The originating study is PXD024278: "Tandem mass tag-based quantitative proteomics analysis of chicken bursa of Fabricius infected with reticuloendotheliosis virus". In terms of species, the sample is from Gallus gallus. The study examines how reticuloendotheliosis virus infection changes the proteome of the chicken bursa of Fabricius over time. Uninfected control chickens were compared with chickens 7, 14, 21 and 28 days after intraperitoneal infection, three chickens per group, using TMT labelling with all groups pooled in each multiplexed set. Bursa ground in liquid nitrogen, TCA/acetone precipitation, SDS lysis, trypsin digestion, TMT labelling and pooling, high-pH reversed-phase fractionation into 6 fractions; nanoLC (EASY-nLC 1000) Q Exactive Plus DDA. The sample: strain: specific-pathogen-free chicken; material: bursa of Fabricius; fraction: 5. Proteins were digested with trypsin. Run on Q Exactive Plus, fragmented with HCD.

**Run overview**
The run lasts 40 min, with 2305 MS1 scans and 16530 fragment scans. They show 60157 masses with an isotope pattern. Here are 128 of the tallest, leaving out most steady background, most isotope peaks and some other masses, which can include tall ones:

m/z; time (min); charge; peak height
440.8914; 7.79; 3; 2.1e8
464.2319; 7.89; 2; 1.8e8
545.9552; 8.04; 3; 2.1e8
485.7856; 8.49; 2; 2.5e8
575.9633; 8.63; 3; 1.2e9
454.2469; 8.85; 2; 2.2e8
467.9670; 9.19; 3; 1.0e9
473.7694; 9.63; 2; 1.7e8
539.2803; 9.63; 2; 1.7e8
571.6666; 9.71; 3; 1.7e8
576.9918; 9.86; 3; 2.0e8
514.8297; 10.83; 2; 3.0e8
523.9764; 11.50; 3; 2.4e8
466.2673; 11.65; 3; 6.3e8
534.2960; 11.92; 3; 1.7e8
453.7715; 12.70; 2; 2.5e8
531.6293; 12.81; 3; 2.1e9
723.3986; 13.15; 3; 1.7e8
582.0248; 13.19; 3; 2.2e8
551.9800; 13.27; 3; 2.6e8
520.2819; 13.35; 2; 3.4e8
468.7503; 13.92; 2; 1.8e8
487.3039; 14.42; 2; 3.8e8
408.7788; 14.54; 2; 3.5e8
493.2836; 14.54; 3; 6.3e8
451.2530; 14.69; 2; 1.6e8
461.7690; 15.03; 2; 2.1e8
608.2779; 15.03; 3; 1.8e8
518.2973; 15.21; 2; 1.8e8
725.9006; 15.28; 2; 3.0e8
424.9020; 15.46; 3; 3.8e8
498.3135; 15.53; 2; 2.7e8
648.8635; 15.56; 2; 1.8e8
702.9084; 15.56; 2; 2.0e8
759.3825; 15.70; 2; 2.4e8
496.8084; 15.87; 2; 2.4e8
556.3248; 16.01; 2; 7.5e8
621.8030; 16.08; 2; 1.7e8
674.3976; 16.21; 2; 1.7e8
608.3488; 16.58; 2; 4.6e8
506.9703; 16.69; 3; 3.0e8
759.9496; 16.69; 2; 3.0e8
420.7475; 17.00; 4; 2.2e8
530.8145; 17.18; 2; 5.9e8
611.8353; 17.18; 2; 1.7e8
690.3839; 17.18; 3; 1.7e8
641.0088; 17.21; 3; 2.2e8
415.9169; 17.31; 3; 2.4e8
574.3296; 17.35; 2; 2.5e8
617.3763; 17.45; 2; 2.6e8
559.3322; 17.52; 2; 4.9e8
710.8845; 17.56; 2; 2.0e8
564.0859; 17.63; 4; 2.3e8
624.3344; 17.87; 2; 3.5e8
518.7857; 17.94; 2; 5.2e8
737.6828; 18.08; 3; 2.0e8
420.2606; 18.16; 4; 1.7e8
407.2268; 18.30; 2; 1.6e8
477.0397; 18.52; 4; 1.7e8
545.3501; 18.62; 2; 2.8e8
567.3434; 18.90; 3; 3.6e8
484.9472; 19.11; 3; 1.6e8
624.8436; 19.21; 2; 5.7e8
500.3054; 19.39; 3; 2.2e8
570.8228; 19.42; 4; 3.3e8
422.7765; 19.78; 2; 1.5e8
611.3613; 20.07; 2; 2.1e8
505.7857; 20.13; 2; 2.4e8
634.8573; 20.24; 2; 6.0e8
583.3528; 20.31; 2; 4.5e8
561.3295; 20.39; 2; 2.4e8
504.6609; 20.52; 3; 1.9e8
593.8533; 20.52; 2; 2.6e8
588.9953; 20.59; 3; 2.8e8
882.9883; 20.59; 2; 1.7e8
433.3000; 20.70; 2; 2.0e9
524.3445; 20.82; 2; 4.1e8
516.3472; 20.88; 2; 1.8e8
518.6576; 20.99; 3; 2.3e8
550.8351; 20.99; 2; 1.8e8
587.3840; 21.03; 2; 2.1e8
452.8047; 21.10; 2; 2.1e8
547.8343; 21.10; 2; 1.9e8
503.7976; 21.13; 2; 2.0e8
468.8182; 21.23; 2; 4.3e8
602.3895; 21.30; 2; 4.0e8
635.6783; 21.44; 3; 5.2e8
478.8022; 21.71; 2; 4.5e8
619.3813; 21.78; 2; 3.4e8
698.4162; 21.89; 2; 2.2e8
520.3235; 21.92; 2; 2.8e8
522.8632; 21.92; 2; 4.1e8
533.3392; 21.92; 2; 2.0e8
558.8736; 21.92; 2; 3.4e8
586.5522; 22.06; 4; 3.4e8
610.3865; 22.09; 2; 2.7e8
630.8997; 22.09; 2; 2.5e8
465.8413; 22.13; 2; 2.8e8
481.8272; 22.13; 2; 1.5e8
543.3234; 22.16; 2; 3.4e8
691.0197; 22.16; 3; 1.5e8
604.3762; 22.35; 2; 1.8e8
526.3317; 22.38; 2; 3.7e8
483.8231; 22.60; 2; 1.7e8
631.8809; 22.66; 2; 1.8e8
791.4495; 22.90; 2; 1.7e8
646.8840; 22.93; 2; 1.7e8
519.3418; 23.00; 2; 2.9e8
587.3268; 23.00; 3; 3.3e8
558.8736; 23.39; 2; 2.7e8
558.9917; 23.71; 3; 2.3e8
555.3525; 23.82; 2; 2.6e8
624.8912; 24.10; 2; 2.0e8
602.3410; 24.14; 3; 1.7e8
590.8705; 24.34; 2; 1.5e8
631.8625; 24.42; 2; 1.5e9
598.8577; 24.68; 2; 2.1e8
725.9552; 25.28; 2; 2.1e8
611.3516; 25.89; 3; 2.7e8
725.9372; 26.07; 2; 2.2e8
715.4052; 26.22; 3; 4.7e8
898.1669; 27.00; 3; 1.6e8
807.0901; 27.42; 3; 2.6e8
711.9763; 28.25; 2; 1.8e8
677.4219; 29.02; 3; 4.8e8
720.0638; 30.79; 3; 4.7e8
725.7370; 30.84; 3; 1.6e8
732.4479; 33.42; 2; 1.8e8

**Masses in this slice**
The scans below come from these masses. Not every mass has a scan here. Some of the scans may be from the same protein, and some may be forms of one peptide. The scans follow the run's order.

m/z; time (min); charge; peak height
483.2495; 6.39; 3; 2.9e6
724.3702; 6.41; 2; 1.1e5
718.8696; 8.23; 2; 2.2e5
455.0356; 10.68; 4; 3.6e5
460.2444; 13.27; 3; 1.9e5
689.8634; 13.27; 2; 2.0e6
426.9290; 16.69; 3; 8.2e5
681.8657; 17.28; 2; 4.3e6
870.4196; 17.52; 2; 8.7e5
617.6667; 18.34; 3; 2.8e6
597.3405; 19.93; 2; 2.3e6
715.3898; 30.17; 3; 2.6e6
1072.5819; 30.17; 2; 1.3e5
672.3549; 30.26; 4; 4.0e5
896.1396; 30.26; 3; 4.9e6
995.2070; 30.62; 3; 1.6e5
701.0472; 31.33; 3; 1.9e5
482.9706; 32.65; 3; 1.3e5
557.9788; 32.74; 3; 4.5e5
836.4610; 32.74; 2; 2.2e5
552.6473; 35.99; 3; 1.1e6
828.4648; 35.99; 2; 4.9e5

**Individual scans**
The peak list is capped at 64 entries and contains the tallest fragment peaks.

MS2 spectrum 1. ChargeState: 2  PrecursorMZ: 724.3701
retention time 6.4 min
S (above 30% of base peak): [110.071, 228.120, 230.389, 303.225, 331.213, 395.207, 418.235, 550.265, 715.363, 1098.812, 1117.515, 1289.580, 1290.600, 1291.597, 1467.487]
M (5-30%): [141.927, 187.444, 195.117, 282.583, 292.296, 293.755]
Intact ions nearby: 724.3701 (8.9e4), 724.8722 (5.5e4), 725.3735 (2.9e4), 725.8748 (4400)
Sequence: (+229.16)-TTSESSAHSVGR
Reliability: fairly confident
Source protein: Protein transport protein sec16 (SEC16A, A0A8V1A7G0)
Ion assignments:
- 110.07: H immonium
- 303.23: a1+
- 331.21: b1+
- 418.24: y4+
- 550.27: b9-H2O++
- 715.36: precursor-H2O++
- 1117.52: b9+

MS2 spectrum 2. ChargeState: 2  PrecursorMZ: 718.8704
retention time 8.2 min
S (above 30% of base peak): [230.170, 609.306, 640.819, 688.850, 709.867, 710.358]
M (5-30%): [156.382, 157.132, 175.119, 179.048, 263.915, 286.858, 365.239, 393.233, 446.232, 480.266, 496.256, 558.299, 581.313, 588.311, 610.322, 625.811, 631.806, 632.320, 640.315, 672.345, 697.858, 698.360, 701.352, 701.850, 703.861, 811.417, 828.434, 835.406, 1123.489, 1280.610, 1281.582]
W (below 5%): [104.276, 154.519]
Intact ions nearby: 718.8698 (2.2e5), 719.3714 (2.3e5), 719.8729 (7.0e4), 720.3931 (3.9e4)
Sequence: (+229.16)-YSEPERPSSR
Reliability: confident
Source protein: Protein transport protein sec16 (SEC16A, A0A8V1A7G0)
Ion assignments:
- 175.12: y1+
- 230.17: whole tag
- 365.24: a1+
- 393.23: b1+
- 446.23: y4+
- 480.27: b2+
- 496.26: b6++
- 581.31: a3+
- 609.31: b3+
- 631.81: b9++
- 709.87: precursor-H2O++
- 710.36: precursor-NH3++
- 811.42: y7-NH3+
- 828.43: y7+
- 835.41: b5+

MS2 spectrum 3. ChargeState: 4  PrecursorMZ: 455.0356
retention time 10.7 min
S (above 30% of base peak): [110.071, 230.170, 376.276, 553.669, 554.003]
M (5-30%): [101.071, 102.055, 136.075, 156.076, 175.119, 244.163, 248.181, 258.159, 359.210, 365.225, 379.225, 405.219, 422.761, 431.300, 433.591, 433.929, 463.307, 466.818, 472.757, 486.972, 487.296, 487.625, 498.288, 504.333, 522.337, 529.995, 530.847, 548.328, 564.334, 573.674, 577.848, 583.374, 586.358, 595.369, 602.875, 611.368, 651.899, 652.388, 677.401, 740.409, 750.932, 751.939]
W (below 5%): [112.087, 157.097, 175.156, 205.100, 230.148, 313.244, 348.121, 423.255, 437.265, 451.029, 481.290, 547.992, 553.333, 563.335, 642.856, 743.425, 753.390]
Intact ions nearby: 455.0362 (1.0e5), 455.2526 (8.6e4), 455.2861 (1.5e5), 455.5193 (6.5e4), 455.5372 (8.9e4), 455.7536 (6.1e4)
Sequence: (+229.16)-ERLEQAK(+229.16)QK(+229.16)
Reliability: confident
Source protein: Laminin subunit alpha-4 (LAMA4, A0A8V0YML3)
Ion assignments:
- 101.07: Q immonium
- 102.06: E immonium
- 112.09: R-NH3 immonium
- 230.17: whole tag
- 258.16: b2++
- 359.21: b1+
- 376.28: y1+
- 379.23: b4++
- 431.30: y3++
- 466.82: y4++
- 481.29: b8+++
- 486.97: y8+++
- 498.29: b2-NH3+
- 504.33: y2+
- 522.34: y5-NH3++
- 530.85: y5++
- 586.36: y6-H2O++
- 595.37: y6++
- 611.37: b3-NH3+
- 740.41: b4-NH3+

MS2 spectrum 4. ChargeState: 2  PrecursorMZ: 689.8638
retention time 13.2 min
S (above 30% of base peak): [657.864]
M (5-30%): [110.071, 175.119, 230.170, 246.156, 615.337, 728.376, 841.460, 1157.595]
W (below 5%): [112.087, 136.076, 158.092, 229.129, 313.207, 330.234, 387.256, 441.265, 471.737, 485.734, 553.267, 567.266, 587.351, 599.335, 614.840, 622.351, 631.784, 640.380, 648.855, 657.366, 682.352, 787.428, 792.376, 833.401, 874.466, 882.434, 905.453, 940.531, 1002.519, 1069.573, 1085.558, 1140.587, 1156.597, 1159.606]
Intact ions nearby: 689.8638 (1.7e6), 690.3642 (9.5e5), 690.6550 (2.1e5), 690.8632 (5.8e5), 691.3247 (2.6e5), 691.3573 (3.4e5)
Sequence: (+229.16)-M(+15.99)QSAELVEAR
Reliability: confident
Source protein: Laminin subunit alpha-4 (LAMA4, A0A8V0YML3)
Ion assignments:
- 112.09: R-NH3 immonium
- 158.09: y1-NH3+
- 175.12: y1+
- 229.13: y2-NH3+
- 230.17: whole tag
- 246.16: y2+
- 441.27: b2-CH4SO+
- 587.35: y5+
- 599.34: b4-CH4SO+
- 657.86: precursor-CH4SO++
- 728.38: b5-CH4SO+
- 787.43: y7+
- 792.38: b5+
- 841.46: b6-CH4SO+
- 874.47: y8+
- 905.45: b6+
- 940.53: b7-CH4SO+
- 1002.52: y9+
- 1069.57: b8-CH4SO+

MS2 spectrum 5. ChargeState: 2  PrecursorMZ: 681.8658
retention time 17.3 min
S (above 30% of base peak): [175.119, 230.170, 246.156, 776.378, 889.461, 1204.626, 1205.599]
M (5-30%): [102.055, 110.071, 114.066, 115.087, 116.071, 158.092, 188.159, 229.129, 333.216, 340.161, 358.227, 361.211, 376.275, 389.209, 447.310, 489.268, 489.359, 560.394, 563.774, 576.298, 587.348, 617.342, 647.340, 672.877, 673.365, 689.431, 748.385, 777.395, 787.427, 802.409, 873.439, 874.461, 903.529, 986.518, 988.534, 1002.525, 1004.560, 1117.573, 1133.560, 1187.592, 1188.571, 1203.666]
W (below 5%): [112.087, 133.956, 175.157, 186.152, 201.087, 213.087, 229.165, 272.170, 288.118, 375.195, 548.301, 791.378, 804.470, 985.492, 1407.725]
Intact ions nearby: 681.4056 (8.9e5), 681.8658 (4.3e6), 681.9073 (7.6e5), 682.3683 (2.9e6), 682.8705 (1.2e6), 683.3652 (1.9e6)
Relative to scan 4, the neutral mass is about 16.00 Da lighter. Recurring here: that scan's y1+, y2+, y5+, y7+, y8+ and y9+. Moved by the same mass: scan 4's b5+ to 776.38, b6+ to 889.46.
Sequence: (+229.16)-MQSAELVEAR
Reliability: confident
Source protein: Laminin subunit alpha-4 (LAMA4, A0A8V0YML3)
Ion assignments:
- 102.06: E immonium
- 112.09: R-NH3 immonium
- 158.09: y1-NH3+
- 175.12: y1+
- 201.09: internal-AE
- 229.13: y2-NH3+
- 230.17: whole tag
- 246.16: y2+
- 288.12: internal-SAE
- 333.22: a1+
- 361.21: b1+
- 375.20: y3+
- 489.27: b2+
- 548.30: a3+
- 576.30: b3+
- 587.35: y5+
- 647.34: b4+
- 748.39: a5+
- 776.38: b5+
- 787.43: y7+
- 874.46: y8+
- 889.46: b6+
- 985.49: y9-NH3+
- 988.53: b7+
- 1002.53: y9+
- 1117.57: b8+

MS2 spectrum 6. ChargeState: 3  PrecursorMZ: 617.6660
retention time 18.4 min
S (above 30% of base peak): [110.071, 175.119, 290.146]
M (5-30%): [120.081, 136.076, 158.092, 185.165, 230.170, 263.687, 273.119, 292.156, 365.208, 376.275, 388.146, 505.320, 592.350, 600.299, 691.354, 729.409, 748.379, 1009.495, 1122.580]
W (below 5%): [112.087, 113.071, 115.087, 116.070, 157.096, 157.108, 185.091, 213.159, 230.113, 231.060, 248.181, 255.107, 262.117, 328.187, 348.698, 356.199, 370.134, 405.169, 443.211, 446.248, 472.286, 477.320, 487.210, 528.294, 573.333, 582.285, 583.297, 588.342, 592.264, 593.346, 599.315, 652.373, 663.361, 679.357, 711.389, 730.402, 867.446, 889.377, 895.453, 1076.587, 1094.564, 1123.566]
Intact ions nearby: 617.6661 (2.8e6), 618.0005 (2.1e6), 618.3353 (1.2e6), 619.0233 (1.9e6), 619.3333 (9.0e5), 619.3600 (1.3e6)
Sequence: (+229.16)-GPSGYGFNLHSEK(+229.16)
Reliability: confident
Source protein: Na(+)/H(+) exchange regulatory cofactor NHE-RF (SLC9A3R2, A0A8V0YXB1)
Ion assignments:
- 110.07: H immonium
- 120.08: F immonium
- 136.08: Y immonium
- 230.17: whole tag
- 356.20: y4-H2O++
- 365.21: y4++
- 376.28: y1+
- 505.32: y2+
- 528.29: b4+
- 592.35: y3+
- 663.36: a5+
- 691.35: b5+
- 711.39: y4-H2O+
- 729.41: y4+
- 748.38: b6+
- 895.45: b7+
- 1009.50: b8+
- 1122.58: b9+

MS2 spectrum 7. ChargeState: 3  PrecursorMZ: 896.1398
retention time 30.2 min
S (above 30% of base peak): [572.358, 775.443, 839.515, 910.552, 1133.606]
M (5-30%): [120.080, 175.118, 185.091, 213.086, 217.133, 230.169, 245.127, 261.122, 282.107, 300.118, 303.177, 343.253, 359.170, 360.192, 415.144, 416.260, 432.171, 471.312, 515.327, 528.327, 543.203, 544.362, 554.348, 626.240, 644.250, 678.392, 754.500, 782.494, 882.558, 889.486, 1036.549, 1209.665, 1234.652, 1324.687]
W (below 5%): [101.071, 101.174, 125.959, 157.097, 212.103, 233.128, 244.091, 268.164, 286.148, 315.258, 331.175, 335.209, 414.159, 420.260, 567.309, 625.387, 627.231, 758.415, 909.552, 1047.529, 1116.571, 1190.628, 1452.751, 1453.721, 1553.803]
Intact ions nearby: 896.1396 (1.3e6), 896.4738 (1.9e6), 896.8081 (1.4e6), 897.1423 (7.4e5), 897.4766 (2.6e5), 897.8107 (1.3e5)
Sequence: (+229.16)-LQTPIGAPSDDQTPFNPYVLQR
Reliability: confident
Source protein: Tyrosine-protein kinase SYK (SYK, F1N9Y5)
Ion assignments:
- 101.07: Q immonium
- 120.08: F immonium
- 157.10: internal-PS-CO
- 175.12: y1+
- 185.09: internal-PS
- 212.10: internal-NP
- 217.13: internal-PF-CO
- 230.17: whole tag
- 233.13: internal-PY-CO
- 244.09: internal-DQ
- 245.13: internal-PF
- 261.12: internal-PY
- 268.16: internal-PIG
- 282.11: internal-PSD-H2O
- 286.15: y2-NH3+
- 300.12: internal-PSD
- 303.18: y2+
- 315.26: a1+
- 343.25: b1+
- 359.17: internal-PFN
- 360.19: internal-PYV
- 415.14: internal-PSDD
- 416.26: y3+
- 471.31: b2+
- 515.33: y4+
- 543.20: internal-PSDDQ
- 544.36: a3+
- 554.35: b3-H2O+
- 567.31: y9++
- 572.36: b3+
- 644.25: internal-PSDDQT
- 678.39: y5+
- 754.50: a5+
- 758.42: y6-NH3+
- 775.44: y6+
- 782.49: b5+
- 839.52: b6+
- 882.56: a7+
- 889.49: y7+
- 910.55: b7+
- 1036.55: y8+
- 1116.57: y9-NH3+
- 1133.61: y9+
- 1209.67: b10+
- 1234.65: y10+
- 1324.69: b11+
- 1452.75: b12+
- 1553.80: b13+

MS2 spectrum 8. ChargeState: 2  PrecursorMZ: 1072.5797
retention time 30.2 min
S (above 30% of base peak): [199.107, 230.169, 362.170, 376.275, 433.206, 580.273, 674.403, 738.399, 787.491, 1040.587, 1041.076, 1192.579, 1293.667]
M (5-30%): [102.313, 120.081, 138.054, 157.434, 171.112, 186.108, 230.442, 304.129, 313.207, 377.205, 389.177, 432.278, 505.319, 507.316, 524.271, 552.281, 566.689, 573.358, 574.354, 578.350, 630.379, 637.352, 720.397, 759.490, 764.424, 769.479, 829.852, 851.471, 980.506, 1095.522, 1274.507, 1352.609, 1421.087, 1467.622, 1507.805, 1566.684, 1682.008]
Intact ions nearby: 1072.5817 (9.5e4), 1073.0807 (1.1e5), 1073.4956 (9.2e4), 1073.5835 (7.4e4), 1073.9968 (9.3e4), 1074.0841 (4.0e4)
Sequence: (+229.16)-M(+15.99)FLTIPSLSSTSEEK(+229.16)
Reliability: confident
Source protein: Laminin subunit alpha-4 (LAMA4, A0A8V0YML3)
Ion assignments:
- 120.08: F immonium
- 230.17: whole tag
- 376.28: y1+
- 377.21: b1+
- 505.32: y2+
- 524.27: b2+
- 573.36: b3-CH4SO+
- 637.35: b3+
- 674.40: b4-CH4SO+
- 720.40: b4-H2O+
- 738.40: b4+
- 787.49: b5-CH4SO+
- 1293.67: y10+
- 1507.81: y12+

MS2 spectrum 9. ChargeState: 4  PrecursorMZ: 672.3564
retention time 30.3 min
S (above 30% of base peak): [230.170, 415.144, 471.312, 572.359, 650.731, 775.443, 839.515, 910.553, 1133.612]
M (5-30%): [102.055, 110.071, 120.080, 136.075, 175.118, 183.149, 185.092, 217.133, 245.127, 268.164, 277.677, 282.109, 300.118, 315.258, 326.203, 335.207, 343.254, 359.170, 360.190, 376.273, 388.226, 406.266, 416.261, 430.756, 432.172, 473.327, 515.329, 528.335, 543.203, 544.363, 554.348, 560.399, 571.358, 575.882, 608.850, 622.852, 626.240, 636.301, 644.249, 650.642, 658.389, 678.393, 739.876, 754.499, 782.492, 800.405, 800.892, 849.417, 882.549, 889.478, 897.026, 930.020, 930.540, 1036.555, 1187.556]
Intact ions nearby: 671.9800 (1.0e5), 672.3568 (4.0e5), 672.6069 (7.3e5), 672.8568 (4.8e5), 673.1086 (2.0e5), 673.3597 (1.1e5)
The same neutral mass as scan 7, in a different charge state and at about the same time. Recurring here: that scan's y1+, y3+, y4+, y5+, y6+, y7+, y8+ and y9+.
Sequence: (+229.16)-LQTPIGAPSDDQTPFNPYVLQR
Reliability: confident
Source protein: Tyrosine-protein kinase SYK (SYK, F1N9Y5)
Ion assignments:
- 120.08: F immonium
- 136.08: Y immonium
- 175.12: y1+
- 185.09: internal-PS
- 217.13: internal-PF-CO
- 230.17: whole tag
- 245.13: internal-PF
- 268.16: internal-PIG
- 282.11: internal-PSD-H2O
- 300.12: internal-PSD
- 315.26: a1+
- 343.25: b1+
- 359.17: internal-PFN
- 360.19: internal-PYV
- 388.23: y6++
- 415.14: internal-PSDD
- 416.26: y3+
- 471.31: b2+
- 515.33: y4+
- 543.20: internal-PSDDQ
- 544.36: a3+
- 554.35: b3-H2O+
- 572.36: b3+
- 644.25: internal-PSDDQT
- 678.39: y5+
- 754.50: a5+
- 775.44: y6+
- 782.49: b5+
- 839.52: b6+
- 889.48: y7+
- 910.55: b7+
- 1036.56: y8+
- 1133.61: y9+

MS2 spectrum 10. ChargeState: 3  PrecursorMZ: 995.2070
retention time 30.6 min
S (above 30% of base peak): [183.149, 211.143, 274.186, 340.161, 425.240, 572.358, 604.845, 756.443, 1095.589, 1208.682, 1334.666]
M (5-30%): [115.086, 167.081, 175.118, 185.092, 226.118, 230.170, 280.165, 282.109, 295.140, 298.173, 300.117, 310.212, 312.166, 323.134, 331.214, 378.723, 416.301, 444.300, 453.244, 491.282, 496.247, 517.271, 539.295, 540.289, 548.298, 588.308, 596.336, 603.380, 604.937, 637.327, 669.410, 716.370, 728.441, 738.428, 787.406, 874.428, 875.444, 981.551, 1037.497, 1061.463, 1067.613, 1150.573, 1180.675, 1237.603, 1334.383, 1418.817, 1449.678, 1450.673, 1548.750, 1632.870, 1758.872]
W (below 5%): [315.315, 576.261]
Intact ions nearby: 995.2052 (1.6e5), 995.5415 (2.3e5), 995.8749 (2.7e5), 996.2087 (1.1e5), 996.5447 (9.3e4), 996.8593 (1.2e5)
Sequence: no confident match

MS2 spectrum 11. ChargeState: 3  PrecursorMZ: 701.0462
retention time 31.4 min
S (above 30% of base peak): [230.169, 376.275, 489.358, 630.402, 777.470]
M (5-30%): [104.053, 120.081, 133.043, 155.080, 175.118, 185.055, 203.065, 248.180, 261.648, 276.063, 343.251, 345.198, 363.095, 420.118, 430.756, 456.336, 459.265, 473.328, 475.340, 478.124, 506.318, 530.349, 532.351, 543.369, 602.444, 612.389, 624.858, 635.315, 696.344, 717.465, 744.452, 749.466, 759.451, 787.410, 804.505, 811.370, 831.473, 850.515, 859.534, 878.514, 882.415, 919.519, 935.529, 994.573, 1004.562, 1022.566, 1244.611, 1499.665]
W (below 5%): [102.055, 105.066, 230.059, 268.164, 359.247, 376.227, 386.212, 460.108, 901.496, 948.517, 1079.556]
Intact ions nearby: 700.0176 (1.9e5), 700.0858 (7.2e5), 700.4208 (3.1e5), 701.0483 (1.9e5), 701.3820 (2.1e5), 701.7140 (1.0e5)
Sequence: (+229.16)-LLSSFTGSC(+57.02)DSDLLK(+229.16)
Reliability: confident
Source protein: Histone-lysine N-methyltransferase SETD1B (SETD1B, Q5F3P8)
Ion assignments:
- 120.08: F immonium
- 133.04: C(cam) immonium
- 185.06: internal-DS-H2O
- 203.07: internal-DS
- 230.17: whole tag
- 276.06: internal-C(+57.02)D
- 343.25: b1+
- 359.25: y1-NH3+
- 363.10: internal-SC(+57.02)D
- 376.28: y1+
- 420.12: internal-GSC(+57.02)D
- 456.34: b2+
- 478.12: internal-C(+57.02)DSD
- 489.36: y2+
- 543.37: b3+
- 602.44: y3+
- 612.39: b4-H2O+
- 630.40: b4+
- 717.47: y4+
- 759.45: b5-H2O+
- 777.47: b5+
- 804.51: y5+
- 850.52: a6+
- 878.51: b6+
- 919.52: y6+
- 935.53: b7+
- 994.57: a8+
- 1004.56: b8-H2O+
- 1022.57: b8+
- 1079.56: y7+
- 1499.67: b12+

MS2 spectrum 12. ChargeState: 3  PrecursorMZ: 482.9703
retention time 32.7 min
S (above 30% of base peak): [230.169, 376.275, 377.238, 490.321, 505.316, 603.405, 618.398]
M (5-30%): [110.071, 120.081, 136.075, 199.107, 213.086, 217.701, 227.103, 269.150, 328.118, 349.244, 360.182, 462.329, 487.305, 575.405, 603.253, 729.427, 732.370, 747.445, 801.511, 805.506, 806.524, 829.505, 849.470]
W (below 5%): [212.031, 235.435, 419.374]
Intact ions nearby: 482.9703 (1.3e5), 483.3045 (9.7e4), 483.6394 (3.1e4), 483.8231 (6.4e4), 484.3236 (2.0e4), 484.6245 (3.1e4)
Sequence: (+229.16)-FLLPELEK(+229.16)
Reliability: leaning
Also possible: (+229.16)-FLIPEIEK(+229.16) - doubtful
Source protein: FYVE, RhoGEF and PH domain containing 4 (FGD4, A0A8V0Y9X2)
Ion assignments, assuming the first:
- 120.08: F immonium
- 199.11: internal-PE-CO
- 227.10: internal-PE
- 230.17: whole tag
- 349.24: a1+
- 376.28: y1+
- 377.24: b1+
- 462.33: a2+
- 487.31: y2-H2O+
- 490.32: b2+
- 505.32: y2+
- 575.41: a3+
- 603.41: b3+
- 618.40: y3+
- 729.43: y4-H2O+
- 747.45: y4+
- 829.51: b5+

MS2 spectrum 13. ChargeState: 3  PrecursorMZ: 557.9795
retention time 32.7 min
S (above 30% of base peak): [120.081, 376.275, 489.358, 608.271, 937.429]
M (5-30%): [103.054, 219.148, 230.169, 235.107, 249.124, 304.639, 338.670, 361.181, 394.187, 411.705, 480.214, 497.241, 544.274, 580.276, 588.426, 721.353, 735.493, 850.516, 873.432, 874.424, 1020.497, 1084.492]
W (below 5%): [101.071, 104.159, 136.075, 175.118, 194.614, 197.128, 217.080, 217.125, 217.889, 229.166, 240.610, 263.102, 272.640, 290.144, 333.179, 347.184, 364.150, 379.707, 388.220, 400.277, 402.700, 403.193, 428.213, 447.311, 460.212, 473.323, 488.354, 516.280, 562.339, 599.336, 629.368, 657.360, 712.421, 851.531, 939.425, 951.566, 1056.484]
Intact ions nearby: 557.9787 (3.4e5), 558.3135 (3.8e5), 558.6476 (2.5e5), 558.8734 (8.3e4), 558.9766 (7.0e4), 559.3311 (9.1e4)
Sequence: (+229.16)-CM(+15.99)QLTDFVLK(+229.16)
Reliability: confident
Source protein: Large ribosomal subunit protein eL14 (RPL14, A0A8V0Z4Q7)
Ion assignments:
- 101.07: Q immonium
- 120.08: F immonium
- 217.08: internal-TD
- 230.17: whole tag
- 235.11: internal-DF-CO
- 263.10: internal-DF
- 333.18: b1+
- 364.15: internal-TDF
- 376.28: y1+
- 480.21: b2+
- 489.36: y2+
- 544.27: b3-CH4SO+
- 580.28: a3+
- 588.43: y3+
- 608.27: b3+
- 657.36: b4-CH4SO+
- 721.35: b4+
- 735.49: y4+
- 850.52: y5+
- 873.43: b6-CH4SO+
- 937.43: b6+
- 951.57: y6+
- 1020.50: b7-CH4SO+
- 1084.49: b7+

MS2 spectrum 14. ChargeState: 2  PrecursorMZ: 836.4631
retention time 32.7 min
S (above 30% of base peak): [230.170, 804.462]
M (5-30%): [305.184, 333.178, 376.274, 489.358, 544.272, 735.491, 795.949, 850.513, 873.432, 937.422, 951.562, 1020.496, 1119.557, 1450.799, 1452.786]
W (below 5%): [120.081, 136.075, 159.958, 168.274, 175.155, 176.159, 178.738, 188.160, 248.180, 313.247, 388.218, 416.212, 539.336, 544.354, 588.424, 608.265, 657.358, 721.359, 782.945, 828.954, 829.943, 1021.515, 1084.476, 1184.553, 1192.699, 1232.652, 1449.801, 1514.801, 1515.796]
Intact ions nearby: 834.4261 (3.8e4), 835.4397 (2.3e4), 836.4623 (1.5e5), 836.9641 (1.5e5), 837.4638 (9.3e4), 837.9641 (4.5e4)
The same neutral mass as scan 13, at another charge and at about the same time. Recurring here: scan 13's b6+, b7+, y1+, y2+, y3+, y4+, y5+ and y6+.
Sequence: (+229.16)-CM(+15.99)QLTDFVLK(+229.16)
Reliability: confident
Source protein: Large ribosomal subunit protein eL14 (RPL14, A0A8V0Z4Q7)
Ion assignments:
- 120.08: F immonium
- 230.17: whole tag
- 305.18: a1+
- 333.18: b1+
- 376.27: y1+
- 416.21: b2-CH4SO+
- 489.36: y2+
- 544.27: b3-CH4SO+
- 588.42: y3+
- 608.27: b3+
- 657.36: b4-CH4SO+
- 721.36: b4+
- 735.49: y4+
- 804.46: precursor-CH4SO++
- 850.51: y5+
- 873.43: b6-CH4SO+
- 937.42: b6+
- 951.56: y6+
- 1020.50: b7-CH4SO+
- 1084.48: b7+
- 1119.56: b8-CH4SO+
- 1192.70: y8+
- 1232.65: b9-CH4SO+

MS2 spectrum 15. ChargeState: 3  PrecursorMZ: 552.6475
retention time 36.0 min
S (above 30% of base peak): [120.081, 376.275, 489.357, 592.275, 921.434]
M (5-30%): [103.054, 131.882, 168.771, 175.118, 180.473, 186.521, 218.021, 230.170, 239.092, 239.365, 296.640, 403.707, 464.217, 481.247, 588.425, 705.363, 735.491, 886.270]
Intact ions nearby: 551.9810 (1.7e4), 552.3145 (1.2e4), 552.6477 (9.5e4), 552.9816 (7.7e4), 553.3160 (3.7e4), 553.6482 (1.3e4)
Relative to scan 14, this peptide measures about 15.99 Da lighter. The peaks in common include that scan's y1+, y2+, y3+ and y4+. Moved by the same mass: that scan's b3+ to 592.28, b4+ to 705.36, b6+ to 921.43.
Sequence: (+229.16)-CMQLTDFVLK(+229.16)
Reliability: confident
Source protein: Large ribosomal subunit protein eL14 (RPL14, A0A8V0Z4Q7)
Ion assignments:
- 120.08: F immonium
- 230.17: whole tag
- 376.28: y1+
- 464.22: b2+
- 489.36: y2+
- 588.43: y3+
- 592.28: b3+
- 705.36: b4+
- 735.49: y4+
- 921.43: b6+

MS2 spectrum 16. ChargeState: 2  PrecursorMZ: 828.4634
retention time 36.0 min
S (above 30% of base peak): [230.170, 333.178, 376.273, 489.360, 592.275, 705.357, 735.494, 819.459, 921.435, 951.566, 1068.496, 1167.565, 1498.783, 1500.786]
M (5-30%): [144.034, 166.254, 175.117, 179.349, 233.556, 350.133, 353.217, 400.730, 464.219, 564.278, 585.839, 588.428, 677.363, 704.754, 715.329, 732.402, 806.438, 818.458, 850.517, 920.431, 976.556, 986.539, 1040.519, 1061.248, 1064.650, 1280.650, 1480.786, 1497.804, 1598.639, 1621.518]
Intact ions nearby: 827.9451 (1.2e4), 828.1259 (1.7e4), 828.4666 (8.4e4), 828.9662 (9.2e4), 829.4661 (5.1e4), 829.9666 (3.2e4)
The same neutral mass as scan 15, in a different charge state and at about the same time. Shared peaks include scan 15's b2+, b3+, b4+, b6+, y1+, y2+, y3+ and y4+.
Sequence: (+229.16)-CMQLTDFVLK(+229.16)
Reliability: confident
Source protein: Large ribosomal subunit protein eL14 (RPL14, A0A8V0Z4Q7)
Ion assignments:
- 230.17: whole tag
- 333.18: b1+
- 376.27: y1+
- 464.22: b2+
- 489.36: y2+
- 564.28: a3+
- 588.43: y3+
- 592.28: b3+
- 677.36: a4+
- 705.36: b4+
- 735.49: y4+
- 819.46: precursor-H2O++
- 850.52: y5+
- 921.44: b6+
- 951.57: y6+
- 1064.65: y7+
- 1068.50: b7+
- 1167.57: b8+
- 1280.65: b9+

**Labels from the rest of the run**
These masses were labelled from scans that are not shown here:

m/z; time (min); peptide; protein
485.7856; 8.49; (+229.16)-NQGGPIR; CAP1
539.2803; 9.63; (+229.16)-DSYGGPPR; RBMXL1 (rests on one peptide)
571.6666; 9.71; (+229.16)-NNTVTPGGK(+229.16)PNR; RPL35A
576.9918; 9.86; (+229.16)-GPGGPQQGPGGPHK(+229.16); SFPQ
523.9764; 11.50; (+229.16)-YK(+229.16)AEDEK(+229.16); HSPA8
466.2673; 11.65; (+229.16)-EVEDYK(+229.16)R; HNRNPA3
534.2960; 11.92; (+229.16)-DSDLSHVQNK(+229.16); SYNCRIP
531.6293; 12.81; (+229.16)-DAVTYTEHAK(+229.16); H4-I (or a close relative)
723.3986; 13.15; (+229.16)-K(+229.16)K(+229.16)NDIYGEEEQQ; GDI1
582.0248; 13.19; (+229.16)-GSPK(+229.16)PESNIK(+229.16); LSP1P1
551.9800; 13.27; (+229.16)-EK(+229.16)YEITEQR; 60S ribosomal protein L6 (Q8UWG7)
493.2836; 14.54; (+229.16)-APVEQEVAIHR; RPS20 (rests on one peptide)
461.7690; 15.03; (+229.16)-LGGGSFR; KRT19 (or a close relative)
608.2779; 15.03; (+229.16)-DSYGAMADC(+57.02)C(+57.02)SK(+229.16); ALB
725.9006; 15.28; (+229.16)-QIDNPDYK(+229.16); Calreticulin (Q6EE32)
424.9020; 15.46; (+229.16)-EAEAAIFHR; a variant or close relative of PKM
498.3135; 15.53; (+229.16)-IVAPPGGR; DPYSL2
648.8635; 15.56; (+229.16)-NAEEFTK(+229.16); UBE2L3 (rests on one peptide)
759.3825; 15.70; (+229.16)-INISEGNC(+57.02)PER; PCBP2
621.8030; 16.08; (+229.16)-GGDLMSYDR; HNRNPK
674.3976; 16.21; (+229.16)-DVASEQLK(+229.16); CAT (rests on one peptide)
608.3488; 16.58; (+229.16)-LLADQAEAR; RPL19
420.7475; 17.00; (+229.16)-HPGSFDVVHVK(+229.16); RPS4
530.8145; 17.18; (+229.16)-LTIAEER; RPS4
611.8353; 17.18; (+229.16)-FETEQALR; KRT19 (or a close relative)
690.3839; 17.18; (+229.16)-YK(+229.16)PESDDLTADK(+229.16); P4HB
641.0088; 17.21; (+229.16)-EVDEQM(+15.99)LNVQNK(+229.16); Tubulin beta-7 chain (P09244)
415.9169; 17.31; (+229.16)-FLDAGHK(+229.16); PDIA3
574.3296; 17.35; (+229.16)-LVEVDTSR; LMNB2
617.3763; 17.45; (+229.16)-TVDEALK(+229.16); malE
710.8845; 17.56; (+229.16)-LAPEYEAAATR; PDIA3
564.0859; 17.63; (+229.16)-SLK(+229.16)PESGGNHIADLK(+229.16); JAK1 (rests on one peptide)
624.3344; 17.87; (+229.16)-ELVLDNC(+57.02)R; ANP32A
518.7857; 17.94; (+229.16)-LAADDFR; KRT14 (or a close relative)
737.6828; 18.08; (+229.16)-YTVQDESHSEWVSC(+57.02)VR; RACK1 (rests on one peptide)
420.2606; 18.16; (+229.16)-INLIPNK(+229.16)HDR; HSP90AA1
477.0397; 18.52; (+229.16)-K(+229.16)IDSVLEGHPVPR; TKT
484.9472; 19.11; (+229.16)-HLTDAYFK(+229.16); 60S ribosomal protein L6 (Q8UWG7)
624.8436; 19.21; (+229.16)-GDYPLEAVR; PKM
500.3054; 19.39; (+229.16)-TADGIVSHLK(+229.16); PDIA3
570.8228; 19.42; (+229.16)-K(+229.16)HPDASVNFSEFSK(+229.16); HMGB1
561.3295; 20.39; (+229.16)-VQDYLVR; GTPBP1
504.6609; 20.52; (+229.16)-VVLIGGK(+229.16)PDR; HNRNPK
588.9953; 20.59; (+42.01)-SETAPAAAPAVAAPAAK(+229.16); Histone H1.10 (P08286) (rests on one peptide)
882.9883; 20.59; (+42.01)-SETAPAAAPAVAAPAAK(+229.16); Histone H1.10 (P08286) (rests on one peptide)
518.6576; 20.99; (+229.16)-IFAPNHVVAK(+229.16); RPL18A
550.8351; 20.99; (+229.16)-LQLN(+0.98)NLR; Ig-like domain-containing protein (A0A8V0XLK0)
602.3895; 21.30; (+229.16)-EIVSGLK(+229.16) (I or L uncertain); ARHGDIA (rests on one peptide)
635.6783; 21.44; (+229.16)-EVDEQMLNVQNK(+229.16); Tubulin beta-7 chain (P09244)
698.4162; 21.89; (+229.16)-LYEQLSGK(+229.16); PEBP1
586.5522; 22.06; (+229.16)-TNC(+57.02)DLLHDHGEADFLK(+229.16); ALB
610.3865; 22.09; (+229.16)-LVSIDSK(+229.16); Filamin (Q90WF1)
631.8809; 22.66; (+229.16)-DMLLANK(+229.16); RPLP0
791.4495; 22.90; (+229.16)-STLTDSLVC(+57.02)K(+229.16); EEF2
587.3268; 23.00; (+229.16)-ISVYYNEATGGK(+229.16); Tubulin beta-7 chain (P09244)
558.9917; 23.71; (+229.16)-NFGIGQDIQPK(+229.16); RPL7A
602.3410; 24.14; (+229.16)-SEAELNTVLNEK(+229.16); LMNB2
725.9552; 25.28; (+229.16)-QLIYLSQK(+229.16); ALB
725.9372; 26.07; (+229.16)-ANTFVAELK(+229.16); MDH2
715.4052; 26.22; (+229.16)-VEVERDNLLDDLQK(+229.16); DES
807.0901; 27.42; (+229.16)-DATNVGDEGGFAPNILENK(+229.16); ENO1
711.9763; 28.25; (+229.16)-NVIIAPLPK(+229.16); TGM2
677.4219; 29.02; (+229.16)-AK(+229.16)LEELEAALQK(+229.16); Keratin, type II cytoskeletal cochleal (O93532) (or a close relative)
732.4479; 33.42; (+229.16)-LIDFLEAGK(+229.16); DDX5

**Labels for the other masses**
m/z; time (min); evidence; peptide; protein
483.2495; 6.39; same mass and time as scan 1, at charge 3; (+229.16)-TTSESSAHSVGR; SEC16A
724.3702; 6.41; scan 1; (+229.16)-TTSESSAHSVGR; SEC16A
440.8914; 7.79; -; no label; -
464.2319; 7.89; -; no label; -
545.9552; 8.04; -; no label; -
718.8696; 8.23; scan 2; (+229.16)-YSEPERPSSR; SEC16A
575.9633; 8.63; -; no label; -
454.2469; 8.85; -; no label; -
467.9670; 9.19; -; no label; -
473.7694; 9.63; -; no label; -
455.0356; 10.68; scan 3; (+229.16)-ERLEQAK(+229.16)QK(+229.16); LAMA4
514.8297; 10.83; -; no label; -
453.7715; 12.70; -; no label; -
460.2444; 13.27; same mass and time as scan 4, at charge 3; (+229.16)-M(+15.99)QSAELVEAR; LAMA4
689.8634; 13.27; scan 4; (+229.16)-M(+15.99)QSAELVEAR; LAMA4
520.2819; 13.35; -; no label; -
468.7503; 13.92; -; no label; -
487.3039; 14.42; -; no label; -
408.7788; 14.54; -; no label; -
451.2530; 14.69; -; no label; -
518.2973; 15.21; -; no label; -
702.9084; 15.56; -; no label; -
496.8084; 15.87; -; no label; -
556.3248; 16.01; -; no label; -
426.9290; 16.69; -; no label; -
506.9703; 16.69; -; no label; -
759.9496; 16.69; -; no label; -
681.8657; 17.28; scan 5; (+229.16)-MQSAELVEAR; LAMA4
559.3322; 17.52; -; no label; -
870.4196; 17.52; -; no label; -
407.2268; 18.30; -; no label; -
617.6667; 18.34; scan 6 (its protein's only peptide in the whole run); (+229.16)-GPSGYGFNLHSEK(+229.16); SLC9A3R2 (rests on one peptide)
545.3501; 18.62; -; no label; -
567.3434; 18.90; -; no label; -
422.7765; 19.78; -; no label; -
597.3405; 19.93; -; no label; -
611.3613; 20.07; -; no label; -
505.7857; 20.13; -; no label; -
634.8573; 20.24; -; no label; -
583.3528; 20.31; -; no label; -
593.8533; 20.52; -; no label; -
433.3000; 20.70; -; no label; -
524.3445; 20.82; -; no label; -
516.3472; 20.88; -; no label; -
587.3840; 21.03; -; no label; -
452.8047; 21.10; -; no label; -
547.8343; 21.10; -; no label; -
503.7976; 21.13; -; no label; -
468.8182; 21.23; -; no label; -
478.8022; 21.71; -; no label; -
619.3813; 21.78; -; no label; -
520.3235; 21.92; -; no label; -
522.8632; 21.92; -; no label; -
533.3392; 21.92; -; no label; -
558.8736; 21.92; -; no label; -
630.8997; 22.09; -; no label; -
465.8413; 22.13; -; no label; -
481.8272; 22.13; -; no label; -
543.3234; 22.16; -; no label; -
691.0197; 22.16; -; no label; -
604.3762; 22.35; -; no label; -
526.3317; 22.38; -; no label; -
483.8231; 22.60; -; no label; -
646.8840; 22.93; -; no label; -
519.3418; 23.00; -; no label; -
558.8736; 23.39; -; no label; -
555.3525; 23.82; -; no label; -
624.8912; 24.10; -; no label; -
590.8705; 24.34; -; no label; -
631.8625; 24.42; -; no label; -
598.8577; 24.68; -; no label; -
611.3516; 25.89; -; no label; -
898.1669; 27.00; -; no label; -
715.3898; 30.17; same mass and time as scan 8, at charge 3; (+229.16)-M(+15.99)FLTIPSLSSTSEEK(+229.16); LAMA4
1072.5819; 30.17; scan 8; (+229.16)-M(+15.99)FLTIPSLSSTSEEK(+229.16); LAMA4
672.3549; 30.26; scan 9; (+229.16)-LQTPIGAPSDDQTPFNPYVLQR; SYK
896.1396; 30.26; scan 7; (+229.16)-LQTPIGAPSDDQTPFNPYVLQR; SYK
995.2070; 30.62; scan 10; no label; -
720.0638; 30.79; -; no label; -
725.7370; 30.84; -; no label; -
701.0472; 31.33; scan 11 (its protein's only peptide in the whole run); (+229.16)-LLSSFTGSC(+57.02)DSDLLK(+229.16); SETD1B (rests on one peptide)
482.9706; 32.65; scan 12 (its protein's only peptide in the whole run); (+229.16)-FLLPELEK(+229.16) (I or L uncertain); FGD4 (rests on one peptide)
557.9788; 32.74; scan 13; (+229.16)-CM(+15.99)QLTDFVLK(+229.16); RPL14
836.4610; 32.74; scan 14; (+229.16)-CM(+15.99)QLTDFVLK(+229.16); RPL14
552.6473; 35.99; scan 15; (+229.16)-CMQLTDFVLK(+229.16); RPL14
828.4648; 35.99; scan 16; (+229.16)-CMQLTDFVLK(+229.16); RPL14

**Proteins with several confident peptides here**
- Scans 1 and 2: 2 peptides of Protein transport protein sec16 (SEC16A, A0A8V1A7G0). These scans cover residues 1281-1290 and 2158-2169 of its 2456 residues.
- Scans 3, 4, 5 and 8: 3 peptides of Laminin subunit alpha-4 (LAMA4, A0A8V0YML3). These scans cover residues 721-739 and 948-962 of its 1673 residues.